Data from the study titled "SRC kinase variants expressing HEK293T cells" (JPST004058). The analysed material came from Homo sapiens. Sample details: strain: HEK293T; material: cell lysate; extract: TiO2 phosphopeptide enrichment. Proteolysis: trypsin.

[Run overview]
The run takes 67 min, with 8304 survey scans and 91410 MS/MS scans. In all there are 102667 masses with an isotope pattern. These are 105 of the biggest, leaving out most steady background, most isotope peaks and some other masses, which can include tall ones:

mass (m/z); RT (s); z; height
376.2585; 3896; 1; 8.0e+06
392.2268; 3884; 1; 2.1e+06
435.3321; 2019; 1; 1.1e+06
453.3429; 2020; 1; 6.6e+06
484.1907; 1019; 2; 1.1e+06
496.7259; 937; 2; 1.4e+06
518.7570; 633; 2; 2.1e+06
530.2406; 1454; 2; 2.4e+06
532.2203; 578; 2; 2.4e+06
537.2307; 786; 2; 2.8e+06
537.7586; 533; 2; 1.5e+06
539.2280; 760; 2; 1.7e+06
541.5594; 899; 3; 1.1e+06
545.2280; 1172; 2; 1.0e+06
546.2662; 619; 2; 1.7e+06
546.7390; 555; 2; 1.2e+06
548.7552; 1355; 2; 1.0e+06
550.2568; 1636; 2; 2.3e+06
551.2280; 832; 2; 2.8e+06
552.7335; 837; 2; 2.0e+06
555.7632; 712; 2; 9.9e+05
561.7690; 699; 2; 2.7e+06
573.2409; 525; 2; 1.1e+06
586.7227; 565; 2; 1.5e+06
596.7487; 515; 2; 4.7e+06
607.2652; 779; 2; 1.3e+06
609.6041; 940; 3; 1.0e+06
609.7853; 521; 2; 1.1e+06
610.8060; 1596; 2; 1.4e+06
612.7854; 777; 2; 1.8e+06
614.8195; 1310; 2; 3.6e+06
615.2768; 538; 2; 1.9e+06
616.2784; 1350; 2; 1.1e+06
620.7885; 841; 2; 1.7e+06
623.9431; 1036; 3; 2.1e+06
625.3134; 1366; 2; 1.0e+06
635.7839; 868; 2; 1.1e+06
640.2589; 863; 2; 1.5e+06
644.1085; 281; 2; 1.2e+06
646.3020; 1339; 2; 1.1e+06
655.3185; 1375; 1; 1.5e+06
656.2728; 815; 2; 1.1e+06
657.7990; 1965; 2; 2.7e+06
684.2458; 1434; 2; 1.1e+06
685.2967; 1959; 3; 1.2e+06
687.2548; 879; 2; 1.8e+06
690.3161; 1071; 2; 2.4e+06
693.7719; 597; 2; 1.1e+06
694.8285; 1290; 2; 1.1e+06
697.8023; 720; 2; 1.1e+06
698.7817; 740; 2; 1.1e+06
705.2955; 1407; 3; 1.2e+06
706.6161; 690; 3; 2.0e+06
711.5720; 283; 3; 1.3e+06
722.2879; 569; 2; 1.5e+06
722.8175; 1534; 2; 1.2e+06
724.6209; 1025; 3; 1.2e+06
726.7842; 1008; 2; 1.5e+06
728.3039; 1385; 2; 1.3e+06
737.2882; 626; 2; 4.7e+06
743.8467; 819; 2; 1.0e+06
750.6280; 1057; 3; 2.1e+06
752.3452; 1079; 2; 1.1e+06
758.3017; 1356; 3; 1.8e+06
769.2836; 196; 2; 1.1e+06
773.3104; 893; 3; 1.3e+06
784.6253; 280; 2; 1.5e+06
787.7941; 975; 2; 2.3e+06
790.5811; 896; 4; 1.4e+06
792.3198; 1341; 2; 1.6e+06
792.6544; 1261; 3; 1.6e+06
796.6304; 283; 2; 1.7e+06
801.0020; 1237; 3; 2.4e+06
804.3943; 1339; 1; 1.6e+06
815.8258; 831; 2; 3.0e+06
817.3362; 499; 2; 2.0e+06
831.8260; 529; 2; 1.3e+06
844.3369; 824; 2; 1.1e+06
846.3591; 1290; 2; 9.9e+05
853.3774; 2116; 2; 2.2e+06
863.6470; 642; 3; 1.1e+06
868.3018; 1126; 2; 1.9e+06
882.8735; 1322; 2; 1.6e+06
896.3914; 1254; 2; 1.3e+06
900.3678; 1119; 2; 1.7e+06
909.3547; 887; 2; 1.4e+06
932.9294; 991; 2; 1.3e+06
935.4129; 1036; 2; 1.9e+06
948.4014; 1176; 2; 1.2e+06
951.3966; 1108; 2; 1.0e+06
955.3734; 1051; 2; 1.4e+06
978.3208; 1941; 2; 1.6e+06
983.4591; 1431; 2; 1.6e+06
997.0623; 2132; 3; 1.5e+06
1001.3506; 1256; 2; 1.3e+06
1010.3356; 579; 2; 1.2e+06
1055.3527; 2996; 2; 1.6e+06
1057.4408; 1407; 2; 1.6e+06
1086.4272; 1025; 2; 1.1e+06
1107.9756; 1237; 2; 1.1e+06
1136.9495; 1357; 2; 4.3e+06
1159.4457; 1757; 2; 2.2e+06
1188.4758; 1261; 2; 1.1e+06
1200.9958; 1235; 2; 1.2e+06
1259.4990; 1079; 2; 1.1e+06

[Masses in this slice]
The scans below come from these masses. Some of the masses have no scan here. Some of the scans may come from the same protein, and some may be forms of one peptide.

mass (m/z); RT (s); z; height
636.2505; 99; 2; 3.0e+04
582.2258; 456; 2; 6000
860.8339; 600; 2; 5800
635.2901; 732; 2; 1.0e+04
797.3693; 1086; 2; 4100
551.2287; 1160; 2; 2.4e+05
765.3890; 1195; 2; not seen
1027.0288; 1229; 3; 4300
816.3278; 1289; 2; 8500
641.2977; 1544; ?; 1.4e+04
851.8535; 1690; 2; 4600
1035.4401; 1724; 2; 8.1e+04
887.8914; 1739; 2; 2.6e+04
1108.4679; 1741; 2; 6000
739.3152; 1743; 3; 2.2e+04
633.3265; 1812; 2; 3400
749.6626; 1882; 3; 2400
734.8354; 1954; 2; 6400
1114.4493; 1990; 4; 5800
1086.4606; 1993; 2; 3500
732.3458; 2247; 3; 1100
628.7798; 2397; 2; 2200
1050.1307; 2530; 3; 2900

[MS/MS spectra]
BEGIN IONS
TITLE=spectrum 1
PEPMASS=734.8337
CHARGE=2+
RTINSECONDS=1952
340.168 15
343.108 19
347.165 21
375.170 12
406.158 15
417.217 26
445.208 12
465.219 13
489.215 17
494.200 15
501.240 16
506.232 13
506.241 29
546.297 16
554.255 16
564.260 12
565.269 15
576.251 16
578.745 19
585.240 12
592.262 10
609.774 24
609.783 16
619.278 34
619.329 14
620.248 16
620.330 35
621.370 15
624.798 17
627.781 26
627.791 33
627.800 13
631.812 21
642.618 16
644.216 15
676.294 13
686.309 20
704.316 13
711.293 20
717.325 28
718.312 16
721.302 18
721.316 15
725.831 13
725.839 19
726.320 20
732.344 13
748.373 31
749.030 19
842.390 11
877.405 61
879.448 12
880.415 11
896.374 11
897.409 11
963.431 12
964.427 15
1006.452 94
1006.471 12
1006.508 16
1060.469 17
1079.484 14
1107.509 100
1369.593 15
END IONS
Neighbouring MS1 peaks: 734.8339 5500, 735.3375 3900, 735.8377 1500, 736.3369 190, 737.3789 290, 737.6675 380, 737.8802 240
Candidates, best first:
- VDFTEEEINNMK 99%
Peak identities: 375.17 = y3-NH3, 445.21 = b4-H2O, 489.22 = y4-NH3, 506.24 = y4, 554.26 = y9++, 592.26 = b5, 619.28 = y10-NH3++, 619.33 = y5, 627.79 = y10++, 676.29 = y11-H2O++, 721.30 = b6, 725.83 = prec-H2O++, 726.32 = prec-NH3++, 748.37 = y6, 877.41 = y7, 963.43 = b8, 964.43 = b8 M+1, 1006.45 = y8, 1107.51 = y9, 1369.59 = y11

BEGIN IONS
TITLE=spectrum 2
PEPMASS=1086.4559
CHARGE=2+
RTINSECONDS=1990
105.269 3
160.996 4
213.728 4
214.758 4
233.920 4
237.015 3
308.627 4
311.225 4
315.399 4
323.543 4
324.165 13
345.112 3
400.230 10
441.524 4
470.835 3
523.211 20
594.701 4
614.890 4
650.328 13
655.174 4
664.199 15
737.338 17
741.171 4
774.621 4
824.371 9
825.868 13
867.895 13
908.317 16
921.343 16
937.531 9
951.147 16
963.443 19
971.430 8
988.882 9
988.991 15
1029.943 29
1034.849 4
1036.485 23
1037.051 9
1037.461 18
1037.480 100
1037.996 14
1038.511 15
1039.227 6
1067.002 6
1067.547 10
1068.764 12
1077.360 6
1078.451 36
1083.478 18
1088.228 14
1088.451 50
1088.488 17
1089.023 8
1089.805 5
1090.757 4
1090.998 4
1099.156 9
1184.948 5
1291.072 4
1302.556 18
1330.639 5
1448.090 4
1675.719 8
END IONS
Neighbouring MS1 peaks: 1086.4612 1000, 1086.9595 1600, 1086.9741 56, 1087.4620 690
Candidates, best first:
- GGLNT[Phospho]PLHESDFSGVT[Phospho]PQR 75%
- GGLNTPLHES[Phospho]DFSGVT[Phospho]PQR 10%
- other 15%
Peak identities (first sequence): 324.17 = b4-H2O, 400.23 = y3, 737.34 = y6, 824.37 = y7, 971.43 = y8, 1037.48 = prec-H3PO4++, 1302.56 = y11

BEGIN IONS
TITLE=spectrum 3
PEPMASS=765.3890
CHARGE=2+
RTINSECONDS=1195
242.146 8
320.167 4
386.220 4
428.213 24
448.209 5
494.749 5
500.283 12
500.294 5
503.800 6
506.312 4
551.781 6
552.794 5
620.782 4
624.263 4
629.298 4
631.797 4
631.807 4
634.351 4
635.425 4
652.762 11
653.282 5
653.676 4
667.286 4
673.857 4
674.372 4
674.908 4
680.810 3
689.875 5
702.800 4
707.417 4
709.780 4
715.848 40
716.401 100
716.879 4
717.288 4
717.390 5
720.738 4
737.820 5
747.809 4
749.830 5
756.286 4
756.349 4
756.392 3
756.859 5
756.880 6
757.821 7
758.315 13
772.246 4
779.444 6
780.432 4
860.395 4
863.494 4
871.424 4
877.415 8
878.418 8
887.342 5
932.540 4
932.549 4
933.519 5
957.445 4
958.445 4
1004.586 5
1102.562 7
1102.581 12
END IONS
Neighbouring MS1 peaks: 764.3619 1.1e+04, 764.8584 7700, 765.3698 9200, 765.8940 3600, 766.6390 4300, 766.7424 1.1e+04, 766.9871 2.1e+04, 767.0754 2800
Candidates, best first:
- LQADPKPIS[Phospho]PQQK 90%
Peak identities: 242.15 = b2, 428.21 = b4, 494.75 = y8-NH3++, 500.28 = y4, 551.78 = y9++, 667.29 = y5, 716.40 = prec-H3PO4++, 756.39 = prec-H2O++, 756.88 = prec-NH3++, 779.44 = y7-H3PO4, 860.40 = y7-NH3, 863.49 = b8, 877.42 = y7, 878.42 = y7 M+1, 1004.59 = y9-H3PO4, 1102.56 = y9

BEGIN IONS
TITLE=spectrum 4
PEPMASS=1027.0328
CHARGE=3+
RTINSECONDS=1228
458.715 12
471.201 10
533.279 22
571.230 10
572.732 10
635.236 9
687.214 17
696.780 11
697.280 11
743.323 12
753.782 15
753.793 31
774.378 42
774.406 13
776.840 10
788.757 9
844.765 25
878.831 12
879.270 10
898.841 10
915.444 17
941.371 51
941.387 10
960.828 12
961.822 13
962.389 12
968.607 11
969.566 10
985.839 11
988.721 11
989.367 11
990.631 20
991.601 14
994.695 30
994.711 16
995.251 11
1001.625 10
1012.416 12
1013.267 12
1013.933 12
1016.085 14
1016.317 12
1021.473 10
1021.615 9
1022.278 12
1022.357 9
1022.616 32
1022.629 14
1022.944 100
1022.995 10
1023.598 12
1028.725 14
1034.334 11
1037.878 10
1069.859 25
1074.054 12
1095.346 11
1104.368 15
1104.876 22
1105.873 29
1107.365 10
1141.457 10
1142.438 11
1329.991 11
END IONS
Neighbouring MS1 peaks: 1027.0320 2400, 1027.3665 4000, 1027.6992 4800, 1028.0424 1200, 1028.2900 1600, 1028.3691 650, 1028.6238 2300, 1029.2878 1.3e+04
Candidates, best first:
- HDY[Phospho]DDSSEEQSAEDSYEAS[Phospho]PGSETQR 60%
- HDYDDSS[Phospho]EEQSAEDSYEAS[Phospho]PGSETQR 10%
- HDYDDS[Phospho]SEEQSAEDSYEAS[Phospho]PGSETQR 10%
- HDYDDSSEEQS[Phospho]AEDSYEAS[Phospho]PGSETQR 5%
- other 15%
Peak identities (first sequence): 571.23 = y10++, 687.21 = b11++, 753.79 = y13++, 774.38 = y7, 844.77 = b14++, 879.27 = b15-H2O++, 941.37 = y8, 1012.42 = y9, 1034.33 = b17++, 1069.86 = b18++, 1104.37 = b19-H3PO4++, 1104.88 = b19-H3PO4++ M+1, 1141.46 = y10

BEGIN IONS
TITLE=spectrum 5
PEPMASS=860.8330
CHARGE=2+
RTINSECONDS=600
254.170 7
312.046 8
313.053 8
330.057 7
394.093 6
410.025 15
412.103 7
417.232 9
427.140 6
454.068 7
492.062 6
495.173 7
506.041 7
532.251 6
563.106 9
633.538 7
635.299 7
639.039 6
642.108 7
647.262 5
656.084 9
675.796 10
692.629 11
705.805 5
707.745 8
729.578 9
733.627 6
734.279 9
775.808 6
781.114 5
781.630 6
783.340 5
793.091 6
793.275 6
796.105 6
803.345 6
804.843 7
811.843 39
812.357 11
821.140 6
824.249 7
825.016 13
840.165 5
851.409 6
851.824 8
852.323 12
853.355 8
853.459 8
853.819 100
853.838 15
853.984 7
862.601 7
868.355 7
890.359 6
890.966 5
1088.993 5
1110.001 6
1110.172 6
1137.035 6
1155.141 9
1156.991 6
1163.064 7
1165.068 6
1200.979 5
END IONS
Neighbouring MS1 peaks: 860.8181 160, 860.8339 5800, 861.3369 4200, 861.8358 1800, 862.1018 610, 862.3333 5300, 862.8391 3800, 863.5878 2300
Candidates, best first:
- YGATDRS[Phospho]QDDGGENR 40%
- YGAT[Phospho]DRSQDDGGENR 20%
- other 40%
Peak identities (first sequence): 532.25 = y5, 647.26 = y6, 707.75 = b13-H2O++, 811.84 = prec-H3PO4++, 851.82 = prec-H2O++, 852.32 = prec-NH3++, 890.36 = y8

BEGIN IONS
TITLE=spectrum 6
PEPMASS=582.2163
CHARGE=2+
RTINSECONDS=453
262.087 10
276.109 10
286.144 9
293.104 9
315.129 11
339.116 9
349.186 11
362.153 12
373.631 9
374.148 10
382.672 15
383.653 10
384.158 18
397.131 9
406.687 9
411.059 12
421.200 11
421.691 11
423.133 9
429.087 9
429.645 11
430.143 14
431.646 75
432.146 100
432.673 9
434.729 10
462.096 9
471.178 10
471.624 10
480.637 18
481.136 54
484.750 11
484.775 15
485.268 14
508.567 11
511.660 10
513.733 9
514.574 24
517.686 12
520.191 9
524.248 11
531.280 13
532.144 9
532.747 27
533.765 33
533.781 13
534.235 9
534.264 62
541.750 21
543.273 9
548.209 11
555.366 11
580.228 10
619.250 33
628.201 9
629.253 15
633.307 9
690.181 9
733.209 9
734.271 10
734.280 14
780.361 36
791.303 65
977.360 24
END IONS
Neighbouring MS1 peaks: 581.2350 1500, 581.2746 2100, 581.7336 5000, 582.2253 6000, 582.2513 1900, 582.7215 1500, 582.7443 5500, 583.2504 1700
Candidates, best first:
- GEGEGDATY[Phospho]GK 85%
- other 15%
Peak identities: 430.14 = y3-NH3, 548.21 = y4, 619.25 = y5, 734.27 = y6, 791.30 = y7, 977.36 = y9

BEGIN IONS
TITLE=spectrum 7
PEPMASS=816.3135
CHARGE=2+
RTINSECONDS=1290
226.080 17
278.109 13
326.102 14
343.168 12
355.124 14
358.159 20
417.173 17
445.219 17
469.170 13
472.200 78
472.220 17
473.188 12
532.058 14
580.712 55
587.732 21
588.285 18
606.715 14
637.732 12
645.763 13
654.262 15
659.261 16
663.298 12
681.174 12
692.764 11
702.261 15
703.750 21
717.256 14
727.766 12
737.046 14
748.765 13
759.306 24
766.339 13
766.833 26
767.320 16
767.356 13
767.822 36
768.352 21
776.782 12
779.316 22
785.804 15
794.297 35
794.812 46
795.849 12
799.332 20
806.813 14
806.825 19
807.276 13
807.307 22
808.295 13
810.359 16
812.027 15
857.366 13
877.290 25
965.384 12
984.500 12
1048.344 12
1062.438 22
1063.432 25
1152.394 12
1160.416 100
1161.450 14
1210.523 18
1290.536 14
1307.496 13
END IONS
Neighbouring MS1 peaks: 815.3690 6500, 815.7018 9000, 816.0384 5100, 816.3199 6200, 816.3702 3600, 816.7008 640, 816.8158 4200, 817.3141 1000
Candidates, best first:
- VEENPDADS[Phospho]DFDAK 90%
Peak identities: 358.16 = b3, 472.20 = b4, 580.71 = y10++, 637.73 = y11++, 681.17 = internal-PDADS[Phospho]D, 702.26 = y12++, 767.32 = prec-H3PO4++, 779.32 = y7-H3PO4, 807.31 = prec-H2O++, 877.29 = y7, 965.38 = y9-H3PO4, 1062.44 = y10-H3PO4, 1063.43 = y10-H3PO4 M+1, 1152.39 = b10, 1160.42 = y10

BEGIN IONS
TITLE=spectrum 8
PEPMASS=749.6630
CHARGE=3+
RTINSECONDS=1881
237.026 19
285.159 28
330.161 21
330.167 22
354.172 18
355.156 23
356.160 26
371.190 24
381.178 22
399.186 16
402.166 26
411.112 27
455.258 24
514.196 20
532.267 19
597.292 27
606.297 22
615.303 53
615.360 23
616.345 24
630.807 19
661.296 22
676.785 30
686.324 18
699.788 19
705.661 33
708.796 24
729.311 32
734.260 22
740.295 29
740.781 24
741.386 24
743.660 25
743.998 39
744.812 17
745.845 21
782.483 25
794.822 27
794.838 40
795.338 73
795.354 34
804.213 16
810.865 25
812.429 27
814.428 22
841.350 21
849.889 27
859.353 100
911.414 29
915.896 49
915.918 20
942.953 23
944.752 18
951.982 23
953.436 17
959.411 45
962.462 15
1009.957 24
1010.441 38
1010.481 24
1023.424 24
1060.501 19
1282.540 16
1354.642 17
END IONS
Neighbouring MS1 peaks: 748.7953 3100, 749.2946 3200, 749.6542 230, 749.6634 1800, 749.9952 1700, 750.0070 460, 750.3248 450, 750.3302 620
Candidates, best first:
- DLTSLETTSEMEAGS[Phospho]PENKK 90%
Peak identities: 330.17 = b3, 399.19 = b4-H2O, 741.39 = y7-H3PO4, 743.66 = prec-H2O+++, 744.00 = prec-H2O+++ M+1, 745.85 = y14-H3PO4++, 794.84 = y14++, 795.34 = y14++ M+1, 812.43 = y8-H3PO4, 859.35 = y15++, 915.90 = y16++, 959.41 = y17++

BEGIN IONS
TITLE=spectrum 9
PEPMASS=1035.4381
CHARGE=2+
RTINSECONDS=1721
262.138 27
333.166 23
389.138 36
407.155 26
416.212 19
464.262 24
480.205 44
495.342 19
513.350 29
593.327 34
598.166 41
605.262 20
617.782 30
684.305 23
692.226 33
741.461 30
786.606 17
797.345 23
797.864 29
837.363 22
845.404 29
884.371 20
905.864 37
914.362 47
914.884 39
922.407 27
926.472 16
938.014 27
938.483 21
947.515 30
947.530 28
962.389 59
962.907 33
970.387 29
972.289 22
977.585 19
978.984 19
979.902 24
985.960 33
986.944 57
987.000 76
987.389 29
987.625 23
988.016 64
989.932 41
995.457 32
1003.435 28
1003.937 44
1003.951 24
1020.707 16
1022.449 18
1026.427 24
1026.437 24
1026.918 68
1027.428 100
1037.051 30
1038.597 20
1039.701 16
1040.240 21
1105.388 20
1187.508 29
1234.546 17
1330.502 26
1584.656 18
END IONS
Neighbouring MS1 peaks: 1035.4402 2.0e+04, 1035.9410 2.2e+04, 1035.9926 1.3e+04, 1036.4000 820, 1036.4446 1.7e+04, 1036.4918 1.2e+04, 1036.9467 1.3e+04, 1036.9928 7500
Candidates, best first:
- LEYNYNSHNVY[Phospho]IM[Oxidation]ADK 80%
- LEYNYNS[Phospho]HNVYIM[Oxidation]ADK 10%
Peak identities (first sequence): 262.14 = y2, 407.16 = internal-EYN, 416.21 = y4-CH4SO, 480.21 = y4, 617.78 = b10++, 797.35 = b6, 884.37 = b7, 905.86 = y14-NH3++, 914.36 = y14++, 962.39 = b15++, 970.39 = y15-NH3++, 1003.44 = b8-H2O, 1026.44 = prec-H2O++, 1026.92 = prec-NH3++, 1027.43 = prec-NH3++ M+1, 1234.55 = b10

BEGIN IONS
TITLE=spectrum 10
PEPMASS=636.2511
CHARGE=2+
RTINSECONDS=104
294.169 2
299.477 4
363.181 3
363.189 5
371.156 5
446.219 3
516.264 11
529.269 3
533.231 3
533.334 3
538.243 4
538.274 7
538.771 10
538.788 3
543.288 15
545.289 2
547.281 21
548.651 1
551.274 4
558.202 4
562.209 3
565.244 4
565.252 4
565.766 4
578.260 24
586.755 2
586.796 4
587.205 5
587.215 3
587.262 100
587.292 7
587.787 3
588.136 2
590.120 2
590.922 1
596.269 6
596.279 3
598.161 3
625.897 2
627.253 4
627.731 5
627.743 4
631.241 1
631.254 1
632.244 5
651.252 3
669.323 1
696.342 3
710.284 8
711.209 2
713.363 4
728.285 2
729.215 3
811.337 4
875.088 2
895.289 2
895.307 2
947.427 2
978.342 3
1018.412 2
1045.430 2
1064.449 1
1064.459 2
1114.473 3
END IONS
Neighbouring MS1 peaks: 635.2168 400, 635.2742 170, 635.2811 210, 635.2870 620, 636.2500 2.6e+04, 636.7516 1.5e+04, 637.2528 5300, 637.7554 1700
Candidates, best first:
- RHS[Phospho]TS[Phospho]PSPSR 98%
Peak identities: 294.17 = b2, 363.19 = b3-H3PO4, 543.29 = y5, 558.20 = y9++, 562.21 = b4, 587.26 = prec-H3PO4++, 627.25 = prec-H2O++, 627.73 = prec-NH3++, 631.24 = b5-H3PO4, 710.28 = y6, 711.21 = b5-H2O, 713.36 = y7-H3PO4, 728.29 = b6-H3PO4, 729.22 = b5, 811.34 = y7, 895.29 = b7-H2O, 978.34 = y8

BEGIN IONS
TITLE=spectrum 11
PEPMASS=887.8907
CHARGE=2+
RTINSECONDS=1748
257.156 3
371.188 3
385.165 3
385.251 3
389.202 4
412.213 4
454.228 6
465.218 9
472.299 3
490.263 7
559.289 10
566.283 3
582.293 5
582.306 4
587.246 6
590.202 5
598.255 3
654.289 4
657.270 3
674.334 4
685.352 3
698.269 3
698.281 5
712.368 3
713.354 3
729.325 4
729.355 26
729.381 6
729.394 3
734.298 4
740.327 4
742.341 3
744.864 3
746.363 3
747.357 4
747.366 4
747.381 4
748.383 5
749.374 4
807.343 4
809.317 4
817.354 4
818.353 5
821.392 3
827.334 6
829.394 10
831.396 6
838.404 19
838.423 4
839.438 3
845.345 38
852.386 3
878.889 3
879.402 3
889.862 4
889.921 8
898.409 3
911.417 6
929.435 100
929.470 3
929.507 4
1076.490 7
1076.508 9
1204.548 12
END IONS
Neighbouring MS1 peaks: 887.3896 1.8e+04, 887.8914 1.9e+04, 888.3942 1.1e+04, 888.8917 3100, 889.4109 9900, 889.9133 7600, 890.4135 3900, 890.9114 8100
Candidates, best first:
- TSSLT[Phospho]QFPPSQSEER picked at isotope +1 55%
- TSS[Phospho]LTQFPPSQSEER picked at isotope +1 15%
- TS[Phospho]SLTQFPPSQSEER picked at isotope +1 5%
- other 25%
Peak identities (first sequence): 371.19 = b4-H2O, 389.20 = b4, 465.22 = y8++, 698.28 = b6, 747.37 = b7-H3PO4, 817.35 = a7, 818.35 = a7 M+1, 827.33 = b7-H2O, 838.40 = prec-H3PO4++, 845.35 = b7, 878.89 = prec-NH3++, 911.42 = y8-H2O, 929.44 = y8, 1076.51 = y9, 1204.55 = y10

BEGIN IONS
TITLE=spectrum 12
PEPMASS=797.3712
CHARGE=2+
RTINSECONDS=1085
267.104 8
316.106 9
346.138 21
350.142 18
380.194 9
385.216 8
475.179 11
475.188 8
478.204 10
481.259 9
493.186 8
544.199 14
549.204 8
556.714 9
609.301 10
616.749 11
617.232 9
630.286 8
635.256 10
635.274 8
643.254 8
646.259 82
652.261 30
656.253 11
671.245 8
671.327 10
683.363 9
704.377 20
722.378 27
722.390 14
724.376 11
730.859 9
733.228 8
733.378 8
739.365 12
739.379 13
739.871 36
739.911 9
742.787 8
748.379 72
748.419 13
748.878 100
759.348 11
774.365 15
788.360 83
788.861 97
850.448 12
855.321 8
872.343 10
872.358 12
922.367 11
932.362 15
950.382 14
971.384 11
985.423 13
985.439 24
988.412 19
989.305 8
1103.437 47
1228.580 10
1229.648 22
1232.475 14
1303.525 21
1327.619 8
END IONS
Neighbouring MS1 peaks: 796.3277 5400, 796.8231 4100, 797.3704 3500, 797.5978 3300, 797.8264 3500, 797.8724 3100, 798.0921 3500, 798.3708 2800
Candidates, best first:
- EHTQLLQQS[Phospho]SSQK 35%
- EHTQLLQQSS[Phospho]SQK 35%
- EHTQLLQQSSS[Phospho]QK 25%
Peak identities (first sequence): 267.10 = b2, 350.14 = b3-H2O, 478.20 = b4-H2O, 609.30 = b5, 704.38 = b6-H2O, 722.38 = b6, 748.38 = prec-H3PO4++, 748.88 = prec-H3PO4++ M+1, 774.37 = y7-H3PO4, 788.36 = prec-H2O++, 788.86 = prec-NH3++, 850.45 = b7, 855.32 = y7-NH3, 872.36 = y7, 985.44 = y8, 1229.65 = y11-H3PO4, 1327.62 = y11

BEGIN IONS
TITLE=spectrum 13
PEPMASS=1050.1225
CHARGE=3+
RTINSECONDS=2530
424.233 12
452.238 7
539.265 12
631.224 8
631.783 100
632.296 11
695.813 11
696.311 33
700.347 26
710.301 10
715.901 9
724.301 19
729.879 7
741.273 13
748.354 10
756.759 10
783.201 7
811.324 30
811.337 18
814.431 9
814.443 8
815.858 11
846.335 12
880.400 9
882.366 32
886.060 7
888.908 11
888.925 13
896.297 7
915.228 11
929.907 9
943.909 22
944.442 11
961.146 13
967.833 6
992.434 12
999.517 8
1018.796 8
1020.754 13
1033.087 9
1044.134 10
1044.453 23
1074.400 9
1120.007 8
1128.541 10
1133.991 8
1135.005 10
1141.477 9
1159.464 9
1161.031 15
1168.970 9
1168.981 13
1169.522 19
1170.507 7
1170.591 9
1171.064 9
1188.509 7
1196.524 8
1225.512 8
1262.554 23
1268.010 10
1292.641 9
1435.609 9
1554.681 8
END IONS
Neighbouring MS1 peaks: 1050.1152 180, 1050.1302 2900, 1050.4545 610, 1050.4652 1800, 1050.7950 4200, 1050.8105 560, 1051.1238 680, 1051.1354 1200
Candidates, best first:
- LALDGETLGEEEQEDEQPPWASPS[Phospho]PTSR 65%
- LALDGETLGEEEQEDEQPPWASPSPTS[Phospho]R 15%
- LALDGETLGEEEQEDEQPPWASPSPT[Phospho]SR 5%
Peak identities (first sequence): 539.27 = internal-PPWAS, 631.78 = y11++, 695.81 = y12++, 700.35 = b7, 724.30 = y6, 811.34 = y7, 882.37 = y8, 999.52 = b10, 1044.13 = prec-H2O+++, 1044.45 = prec-NH3+++, 1128.54 = b11, 1159.46 = y20-H2O++, 1262.55 = y11, 1292.64 = y12-H3PO4

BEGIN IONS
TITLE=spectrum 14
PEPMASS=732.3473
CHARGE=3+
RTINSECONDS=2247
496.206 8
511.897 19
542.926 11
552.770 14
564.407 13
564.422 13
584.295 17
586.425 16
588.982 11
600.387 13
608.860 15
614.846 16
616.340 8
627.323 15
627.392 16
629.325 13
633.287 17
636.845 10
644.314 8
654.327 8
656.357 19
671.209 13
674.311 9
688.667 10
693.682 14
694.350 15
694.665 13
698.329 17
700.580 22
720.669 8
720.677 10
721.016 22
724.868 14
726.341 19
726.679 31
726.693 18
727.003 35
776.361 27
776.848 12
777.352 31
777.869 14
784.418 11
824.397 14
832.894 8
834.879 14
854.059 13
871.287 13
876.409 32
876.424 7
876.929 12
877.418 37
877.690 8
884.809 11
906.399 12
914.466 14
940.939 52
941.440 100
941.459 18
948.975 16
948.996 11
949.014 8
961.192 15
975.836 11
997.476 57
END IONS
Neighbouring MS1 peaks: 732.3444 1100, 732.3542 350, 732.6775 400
Candidates, best first:
- NSLESISSIDRELS[Phospho]PEGPGK 50%
- NSLESIS[Phospho]SIDRELSPEGPGK 20%
- NSLESISS[Phospho]IDRELSPEGPGK 15%
Peak identities (first sequence): 584.30 = y6, 644.31 = b6, 726.34 = prec-H2O+++, 726.68 = prec-NH3+++, 776.36 = y14++, 824.40 = y15-NH3++, 832.89 = y15++, 876.41 = y16++, 940.94 = y17++, 941.44 = y17++ M+1, 997.48 = y18++

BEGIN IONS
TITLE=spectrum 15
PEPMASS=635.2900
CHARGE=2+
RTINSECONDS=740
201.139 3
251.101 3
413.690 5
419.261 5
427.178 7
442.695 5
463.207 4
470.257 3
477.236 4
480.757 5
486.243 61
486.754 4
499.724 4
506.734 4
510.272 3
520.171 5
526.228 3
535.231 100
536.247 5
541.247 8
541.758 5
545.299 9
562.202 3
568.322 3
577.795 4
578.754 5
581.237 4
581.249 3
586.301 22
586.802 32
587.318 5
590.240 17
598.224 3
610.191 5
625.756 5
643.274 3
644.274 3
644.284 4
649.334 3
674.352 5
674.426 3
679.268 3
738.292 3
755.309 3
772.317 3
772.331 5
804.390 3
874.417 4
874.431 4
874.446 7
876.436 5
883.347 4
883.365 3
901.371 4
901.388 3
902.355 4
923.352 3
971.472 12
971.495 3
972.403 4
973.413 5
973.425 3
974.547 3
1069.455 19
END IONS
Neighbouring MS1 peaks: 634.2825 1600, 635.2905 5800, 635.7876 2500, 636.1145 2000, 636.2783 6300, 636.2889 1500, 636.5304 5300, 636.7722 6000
Candidates, best first:
- SLPAEEGS[Phospho]SGKK 90%
- SLPAEEGSS[Phospho]GKK 5%
Peak identities (first sequence): 419.26 = y4, 486.24 = y10-H3PO4++, 526.23 = y10-H2O++, 535.23 = y10++, 545.30 = y6-H3PO4, 586.30 = prec-H3PO4++, 586.80 = prec-H3PO4++ M+1, 643.27 = y6, 674.35 = y7-H3PO4, 772.32 = y7, 874.43 = y9-H3PO4, 883.35 = y8-H2O, 901.37 = y8, 971.47 = y10-H3PO4, 972.40 = y9, 1069.46 = y10

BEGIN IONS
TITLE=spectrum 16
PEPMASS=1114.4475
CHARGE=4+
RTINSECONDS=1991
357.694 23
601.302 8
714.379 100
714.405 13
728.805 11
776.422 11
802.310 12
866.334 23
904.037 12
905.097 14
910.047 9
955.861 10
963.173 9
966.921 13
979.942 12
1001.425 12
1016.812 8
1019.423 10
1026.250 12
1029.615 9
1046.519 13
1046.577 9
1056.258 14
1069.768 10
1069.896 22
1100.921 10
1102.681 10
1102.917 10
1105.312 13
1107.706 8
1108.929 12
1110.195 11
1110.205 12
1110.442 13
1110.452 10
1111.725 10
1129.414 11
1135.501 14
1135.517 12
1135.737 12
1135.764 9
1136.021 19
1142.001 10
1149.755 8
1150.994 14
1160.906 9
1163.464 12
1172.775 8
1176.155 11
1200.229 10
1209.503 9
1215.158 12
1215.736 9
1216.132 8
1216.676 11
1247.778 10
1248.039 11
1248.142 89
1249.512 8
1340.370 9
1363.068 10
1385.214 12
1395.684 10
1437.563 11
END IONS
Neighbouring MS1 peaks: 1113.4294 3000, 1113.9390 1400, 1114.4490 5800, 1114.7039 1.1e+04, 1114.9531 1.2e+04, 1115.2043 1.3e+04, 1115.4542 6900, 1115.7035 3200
Candidates, best first:
- EADEEGGENGPADQGFQPQEEEEREDS[Phospho]DTEEQVPEALER 30%
- EADEEGGENGPADQGFQPQEEEEREDSDT[Phospho]EEQVPEALER 25%
- other 45%
Peak identities (first sequence): 357.69 = y6++, 714.38 = y6, 1019.42 = y25+++, 1110.20 = prec-NH3++++, 1110.44 = prec-NH3++++ M+1, 1110.45 = prec-NH3++++ M+1

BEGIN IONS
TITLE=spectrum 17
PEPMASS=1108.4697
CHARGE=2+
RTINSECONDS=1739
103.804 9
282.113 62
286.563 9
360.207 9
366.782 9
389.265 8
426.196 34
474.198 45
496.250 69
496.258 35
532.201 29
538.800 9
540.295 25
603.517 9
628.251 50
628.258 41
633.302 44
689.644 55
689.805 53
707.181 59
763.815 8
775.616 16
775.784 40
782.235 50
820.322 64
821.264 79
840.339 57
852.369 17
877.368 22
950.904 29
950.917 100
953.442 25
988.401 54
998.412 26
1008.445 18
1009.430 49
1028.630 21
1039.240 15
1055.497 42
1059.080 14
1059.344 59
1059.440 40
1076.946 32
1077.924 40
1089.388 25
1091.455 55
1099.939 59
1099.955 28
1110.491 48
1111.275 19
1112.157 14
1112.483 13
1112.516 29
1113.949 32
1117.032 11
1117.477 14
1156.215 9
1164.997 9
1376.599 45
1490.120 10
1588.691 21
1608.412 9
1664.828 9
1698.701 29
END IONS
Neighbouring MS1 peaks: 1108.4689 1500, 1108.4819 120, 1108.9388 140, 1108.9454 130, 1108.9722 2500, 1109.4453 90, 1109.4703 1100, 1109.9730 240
Candidates, best first:
- AEDPSQPDSAGY[Phospho]TALHYASR 90%
Peak identities: 496.25 = y4, 628.26 = b6, 633.30 = y5, 840.34 = b8, 950.92 = y17++, 998.41 = b10, 1008.45 = y18++, 1099.96 = prec-NH3++, 1376.60 = y12, 1588.69 = y14, 1698.70 = y15-H2O

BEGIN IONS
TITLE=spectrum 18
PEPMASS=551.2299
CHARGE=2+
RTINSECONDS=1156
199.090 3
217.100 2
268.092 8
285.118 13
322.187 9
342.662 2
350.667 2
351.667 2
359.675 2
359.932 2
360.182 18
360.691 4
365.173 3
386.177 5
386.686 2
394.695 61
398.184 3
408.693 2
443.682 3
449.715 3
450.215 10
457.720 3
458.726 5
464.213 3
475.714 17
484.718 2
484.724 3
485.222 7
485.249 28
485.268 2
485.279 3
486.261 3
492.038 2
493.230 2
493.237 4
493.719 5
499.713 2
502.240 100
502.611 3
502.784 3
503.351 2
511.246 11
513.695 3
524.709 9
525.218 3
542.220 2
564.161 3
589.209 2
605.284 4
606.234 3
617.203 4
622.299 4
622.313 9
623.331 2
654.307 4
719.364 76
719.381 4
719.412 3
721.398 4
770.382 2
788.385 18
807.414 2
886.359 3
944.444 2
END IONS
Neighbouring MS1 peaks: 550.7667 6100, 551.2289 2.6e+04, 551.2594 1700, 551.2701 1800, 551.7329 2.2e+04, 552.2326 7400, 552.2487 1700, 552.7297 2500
Candidates, best first:
- SQS[Phospho]PHYFR 99%
Peak identities: 285.12 = b3-H3PO4, 322.19 = y2, 351.67 = y5-NH3++, 360.18 = y5++, 394.70 = y6-H3PO4++, 398.18 = internal-PHY, 443.68 = y6++, 458.73 = y7-H3PO4++, 485.25 = y3, 502.24 = prec-H3PO4++, 542.22 = prec-H2O++, 589.21 = a5, 605.28 = y4-NH3, 617.20 = b5, 622.31 = y4, 719.36 = y5, 788.39 = y6-H3PO4, 886.36 = y6

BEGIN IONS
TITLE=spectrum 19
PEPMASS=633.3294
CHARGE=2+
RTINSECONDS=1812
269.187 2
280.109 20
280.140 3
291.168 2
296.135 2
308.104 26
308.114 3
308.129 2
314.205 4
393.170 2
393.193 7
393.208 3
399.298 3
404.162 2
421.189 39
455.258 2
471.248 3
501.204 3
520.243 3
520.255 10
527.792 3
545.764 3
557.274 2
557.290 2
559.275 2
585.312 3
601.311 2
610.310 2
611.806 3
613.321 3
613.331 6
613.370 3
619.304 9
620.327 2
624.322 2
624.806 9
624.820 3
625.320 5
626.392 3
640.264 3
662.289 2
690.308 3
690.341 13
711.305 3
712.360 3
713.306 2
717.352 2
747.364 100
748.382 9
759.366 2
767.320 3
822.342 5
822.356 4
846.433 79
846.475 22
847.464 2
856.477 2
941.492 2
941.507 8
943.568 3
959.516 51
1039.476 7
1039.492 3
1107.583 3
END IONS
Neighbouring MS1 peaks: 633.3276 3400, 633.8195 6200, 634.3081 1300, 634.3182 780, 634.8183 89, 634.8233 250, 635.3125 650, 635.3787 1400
Candidates, best first:
- ILSLQAS[Phospho]PTQK 80%
- ILSLQASPT[Phospho]QK 10%
Peak identities (first sequence): 314.21 = b3, 455.26 = y4-H2O, 471.25 = y9-H3PO4++, 520.24 = y9++, 527.79 = y10-H3PO4++, 613.33 = y6-H3PO4, 624.32 = prec-H2O++, 624.82 = prec-NH3++, 626.39 = b6, 640.26 = y5, 711.31 = y6, 822.34 = y7-NH3, 941.51 = y9-H3PO4, 1039.48 = y9
Probably mixed in: C[Carbamidomethyl]FIVGADNVGSK/2 at m/z 633.81, with 308.10 = b2, 421.19 = b3, 520.26 = b4, 619.30 = y6, 690.34 = y7, 747.36 = y8, 846.43 = y9, 959.52 = y10

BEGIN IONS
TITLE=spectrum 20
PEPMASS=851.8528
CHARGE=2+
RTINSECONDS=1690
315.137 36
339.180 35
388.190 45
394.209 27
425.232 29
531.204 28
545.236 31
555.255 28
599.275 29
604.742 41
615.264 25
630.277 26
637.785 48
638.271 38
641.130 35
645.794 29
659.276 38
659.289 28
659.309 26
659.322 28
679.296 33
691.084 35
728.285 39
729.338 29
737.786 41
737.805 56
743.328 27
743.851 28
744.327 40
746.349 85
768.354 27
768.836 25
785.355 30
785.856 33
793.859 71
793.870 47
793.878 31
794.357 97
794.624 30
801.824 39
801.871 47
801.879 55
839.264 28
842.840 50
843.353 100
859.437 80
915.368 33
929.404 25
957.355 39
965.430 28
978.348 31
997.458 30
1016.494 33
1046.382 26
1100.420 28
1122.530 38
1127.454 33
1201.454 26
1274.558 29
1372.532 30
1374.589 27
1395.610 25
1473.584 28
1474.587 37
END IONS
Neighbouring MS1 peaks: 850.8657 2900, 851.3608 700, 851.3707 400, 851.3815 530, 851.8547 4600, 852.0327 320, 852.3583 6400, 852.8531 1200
Candidates, best first:
- TQTGDS[Phospho]SSISSFSYR 65%
- TQTGDSS[Phospho]SISSFSYR 15%
- TQTGDSSS[Phospho]ISSFSYR 10%
Peak identities (first sequence): 388.19 = b4, 555.26 = y4-NH3, 637.79 = y12-H3PO4++, 659.31 = y5, 728.29 = y13-H2O++, 746.35 = y6, 842.84 = prec-H2O++, 843.35 = prec-NH3++, 859.44 = y7, 957.36 = b9, 1274.56 = y12-H3PO4, 1372.53 = y12, 1473.58 = y13, 1474.59 = y13 M+1

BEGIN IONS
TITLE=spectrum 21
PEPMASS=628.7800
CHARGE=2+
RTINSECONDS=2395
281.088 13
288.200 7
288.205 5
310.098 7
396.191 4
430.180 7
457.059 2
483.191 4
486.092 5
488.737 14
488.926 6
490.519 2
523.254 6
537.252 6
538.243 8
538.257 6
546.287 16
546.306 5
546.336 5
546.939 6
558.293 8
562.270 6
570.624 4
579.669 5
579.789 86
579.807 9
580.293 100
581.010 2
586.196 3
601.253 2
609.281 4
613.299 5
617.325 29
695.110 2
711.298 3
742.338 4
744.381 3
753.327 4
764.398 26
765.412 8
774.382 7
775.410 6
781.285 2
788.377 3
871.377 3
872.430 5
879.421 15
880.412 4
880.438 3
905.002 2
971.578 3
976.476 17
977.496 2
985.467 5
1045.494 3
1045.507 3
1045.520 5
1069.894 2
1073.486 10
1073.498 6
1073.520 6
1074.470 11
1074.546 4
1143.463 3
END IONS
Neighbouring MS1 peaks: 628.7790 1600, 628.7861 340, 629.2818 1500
Candidates, best first:
- LS[Phospho]PDFAEELR 99%
Peak identities: 281.09 = b2, 288.21 = y2, 488.74 = y8++, 523.25 = y9-H3PO4++, 546.29 = y4, 579.79 = prec-H3PO4++, 580.29 = prec-H3PO4++ M+1, 613.30 = b6-H3PO4, 617.33 = y5, 742.34 = b7-H3PO4, 764.40 = y6, 871.38 = b8-H3PO4, 879.42 = y7, 976.48 = y8, 1045.49 = y9-H3PO4, 1143.46 = y9

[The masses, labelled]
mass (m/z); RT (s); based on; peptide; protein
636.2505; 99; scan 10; RHS[Phospho]TS[Phospho]PSPSR; U2SURP
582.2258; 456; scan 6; GEGEGDATY[Phospho]GK; GFP
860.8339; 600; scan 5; YGATDRS[Phospho]QDDGGENR (only a guess); RBM10, if the peptide is right
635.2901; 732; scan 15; SLPAEEGS[Phospho]SGKK (site uncertain); GPATCH8
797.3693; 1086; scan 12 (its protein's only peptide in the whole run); EHTQLLQQS[Phospho]SSQK (site uncertain); LRSAM1 (rests on one peptide)
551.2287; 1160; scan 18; SQS[Phospho]PHYFR; GPATCH8
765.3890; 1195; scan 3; LQADPKPIS[Phospho]PQQK; COBL (or a close relative)
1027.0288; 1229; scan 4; HDY[Phospho]DDSSEEQSAEDSYEAS[Phospho]PGSETQR (site uncertain); RBM10
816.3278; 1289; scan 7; VEENPDADS[Phospho]DFDAK; NSRP1
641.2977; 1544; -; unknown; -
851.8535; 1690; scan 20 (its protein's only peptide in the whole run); TQTGDS[Phospho]SSISSFSYR (site uncertain); GRIPAP1 (rests on one peptide)
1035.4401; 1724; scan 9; LEYNYNSHNVY[Phospho]IM[Oxidation]ADK (site uncertain); GFP
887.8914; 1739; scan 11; TSSLT[Phospho]QFPPSQSEER picked at isotope +1 (uncertain); RANBP3, if the peptide is right
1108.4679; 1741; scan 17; AEDPSQPDSAGY[Phospho]TALHYASR; ANKRD39
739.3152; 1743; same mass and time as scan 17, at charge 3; AEDPSQPDSAGY[Phospho]TALHYASR; ANKRD39
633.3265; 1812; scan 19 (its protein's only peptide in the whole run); ILSLQAS[Phospho]PTQK (site uncertain); TAF4B (rests on one peptide)
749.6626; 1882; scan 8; DLTSLETTSEMEAGS[Phospho]PENKK; TUT7
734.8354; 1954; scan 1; VDFTEEEINNMK; IQGAP1
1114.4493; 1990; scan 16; EADEEGGENGPADQGFQPQEEEEREDS[Phospho]DTEEQVPEALER (only a guess); MDN1, if the peptide is right
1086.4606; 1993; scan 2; GGLNT[Phospho]PLHESDFSGVT[Phospho]PQR (site uncertain); CDC5L
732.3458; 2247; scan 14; NSLESISSIDRELS[Phospho]PEGPGK (site uncertain); SCRIB
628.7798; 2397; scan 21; LS[Phospho]PDFAEELR; a variant or close relative of SCRIB
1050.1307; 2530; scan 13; LALDGETLGEEEQEDEQPPWASPS[Phospho]PTSR (site uncertain); SCRIB

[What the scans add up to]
- Scans 6 and 9: 2 peptides of Green fluorescent protein (GFP, P42212, Aequorea victoria). These scans cover residues 31-41 and 141-156 of its 238 residues.
- Scans 13, 14 and 21: 3 peptides of Protein scribble homolog (SCRIB, Q14160) or of its close relatives.
- Scans 15 and 18: 2 peptides of G patch domain-containing protein 8 (GPATCH8, Q9UKJ3). These scans cover residues 758-769 and 1033-1040 of its 1502 residues.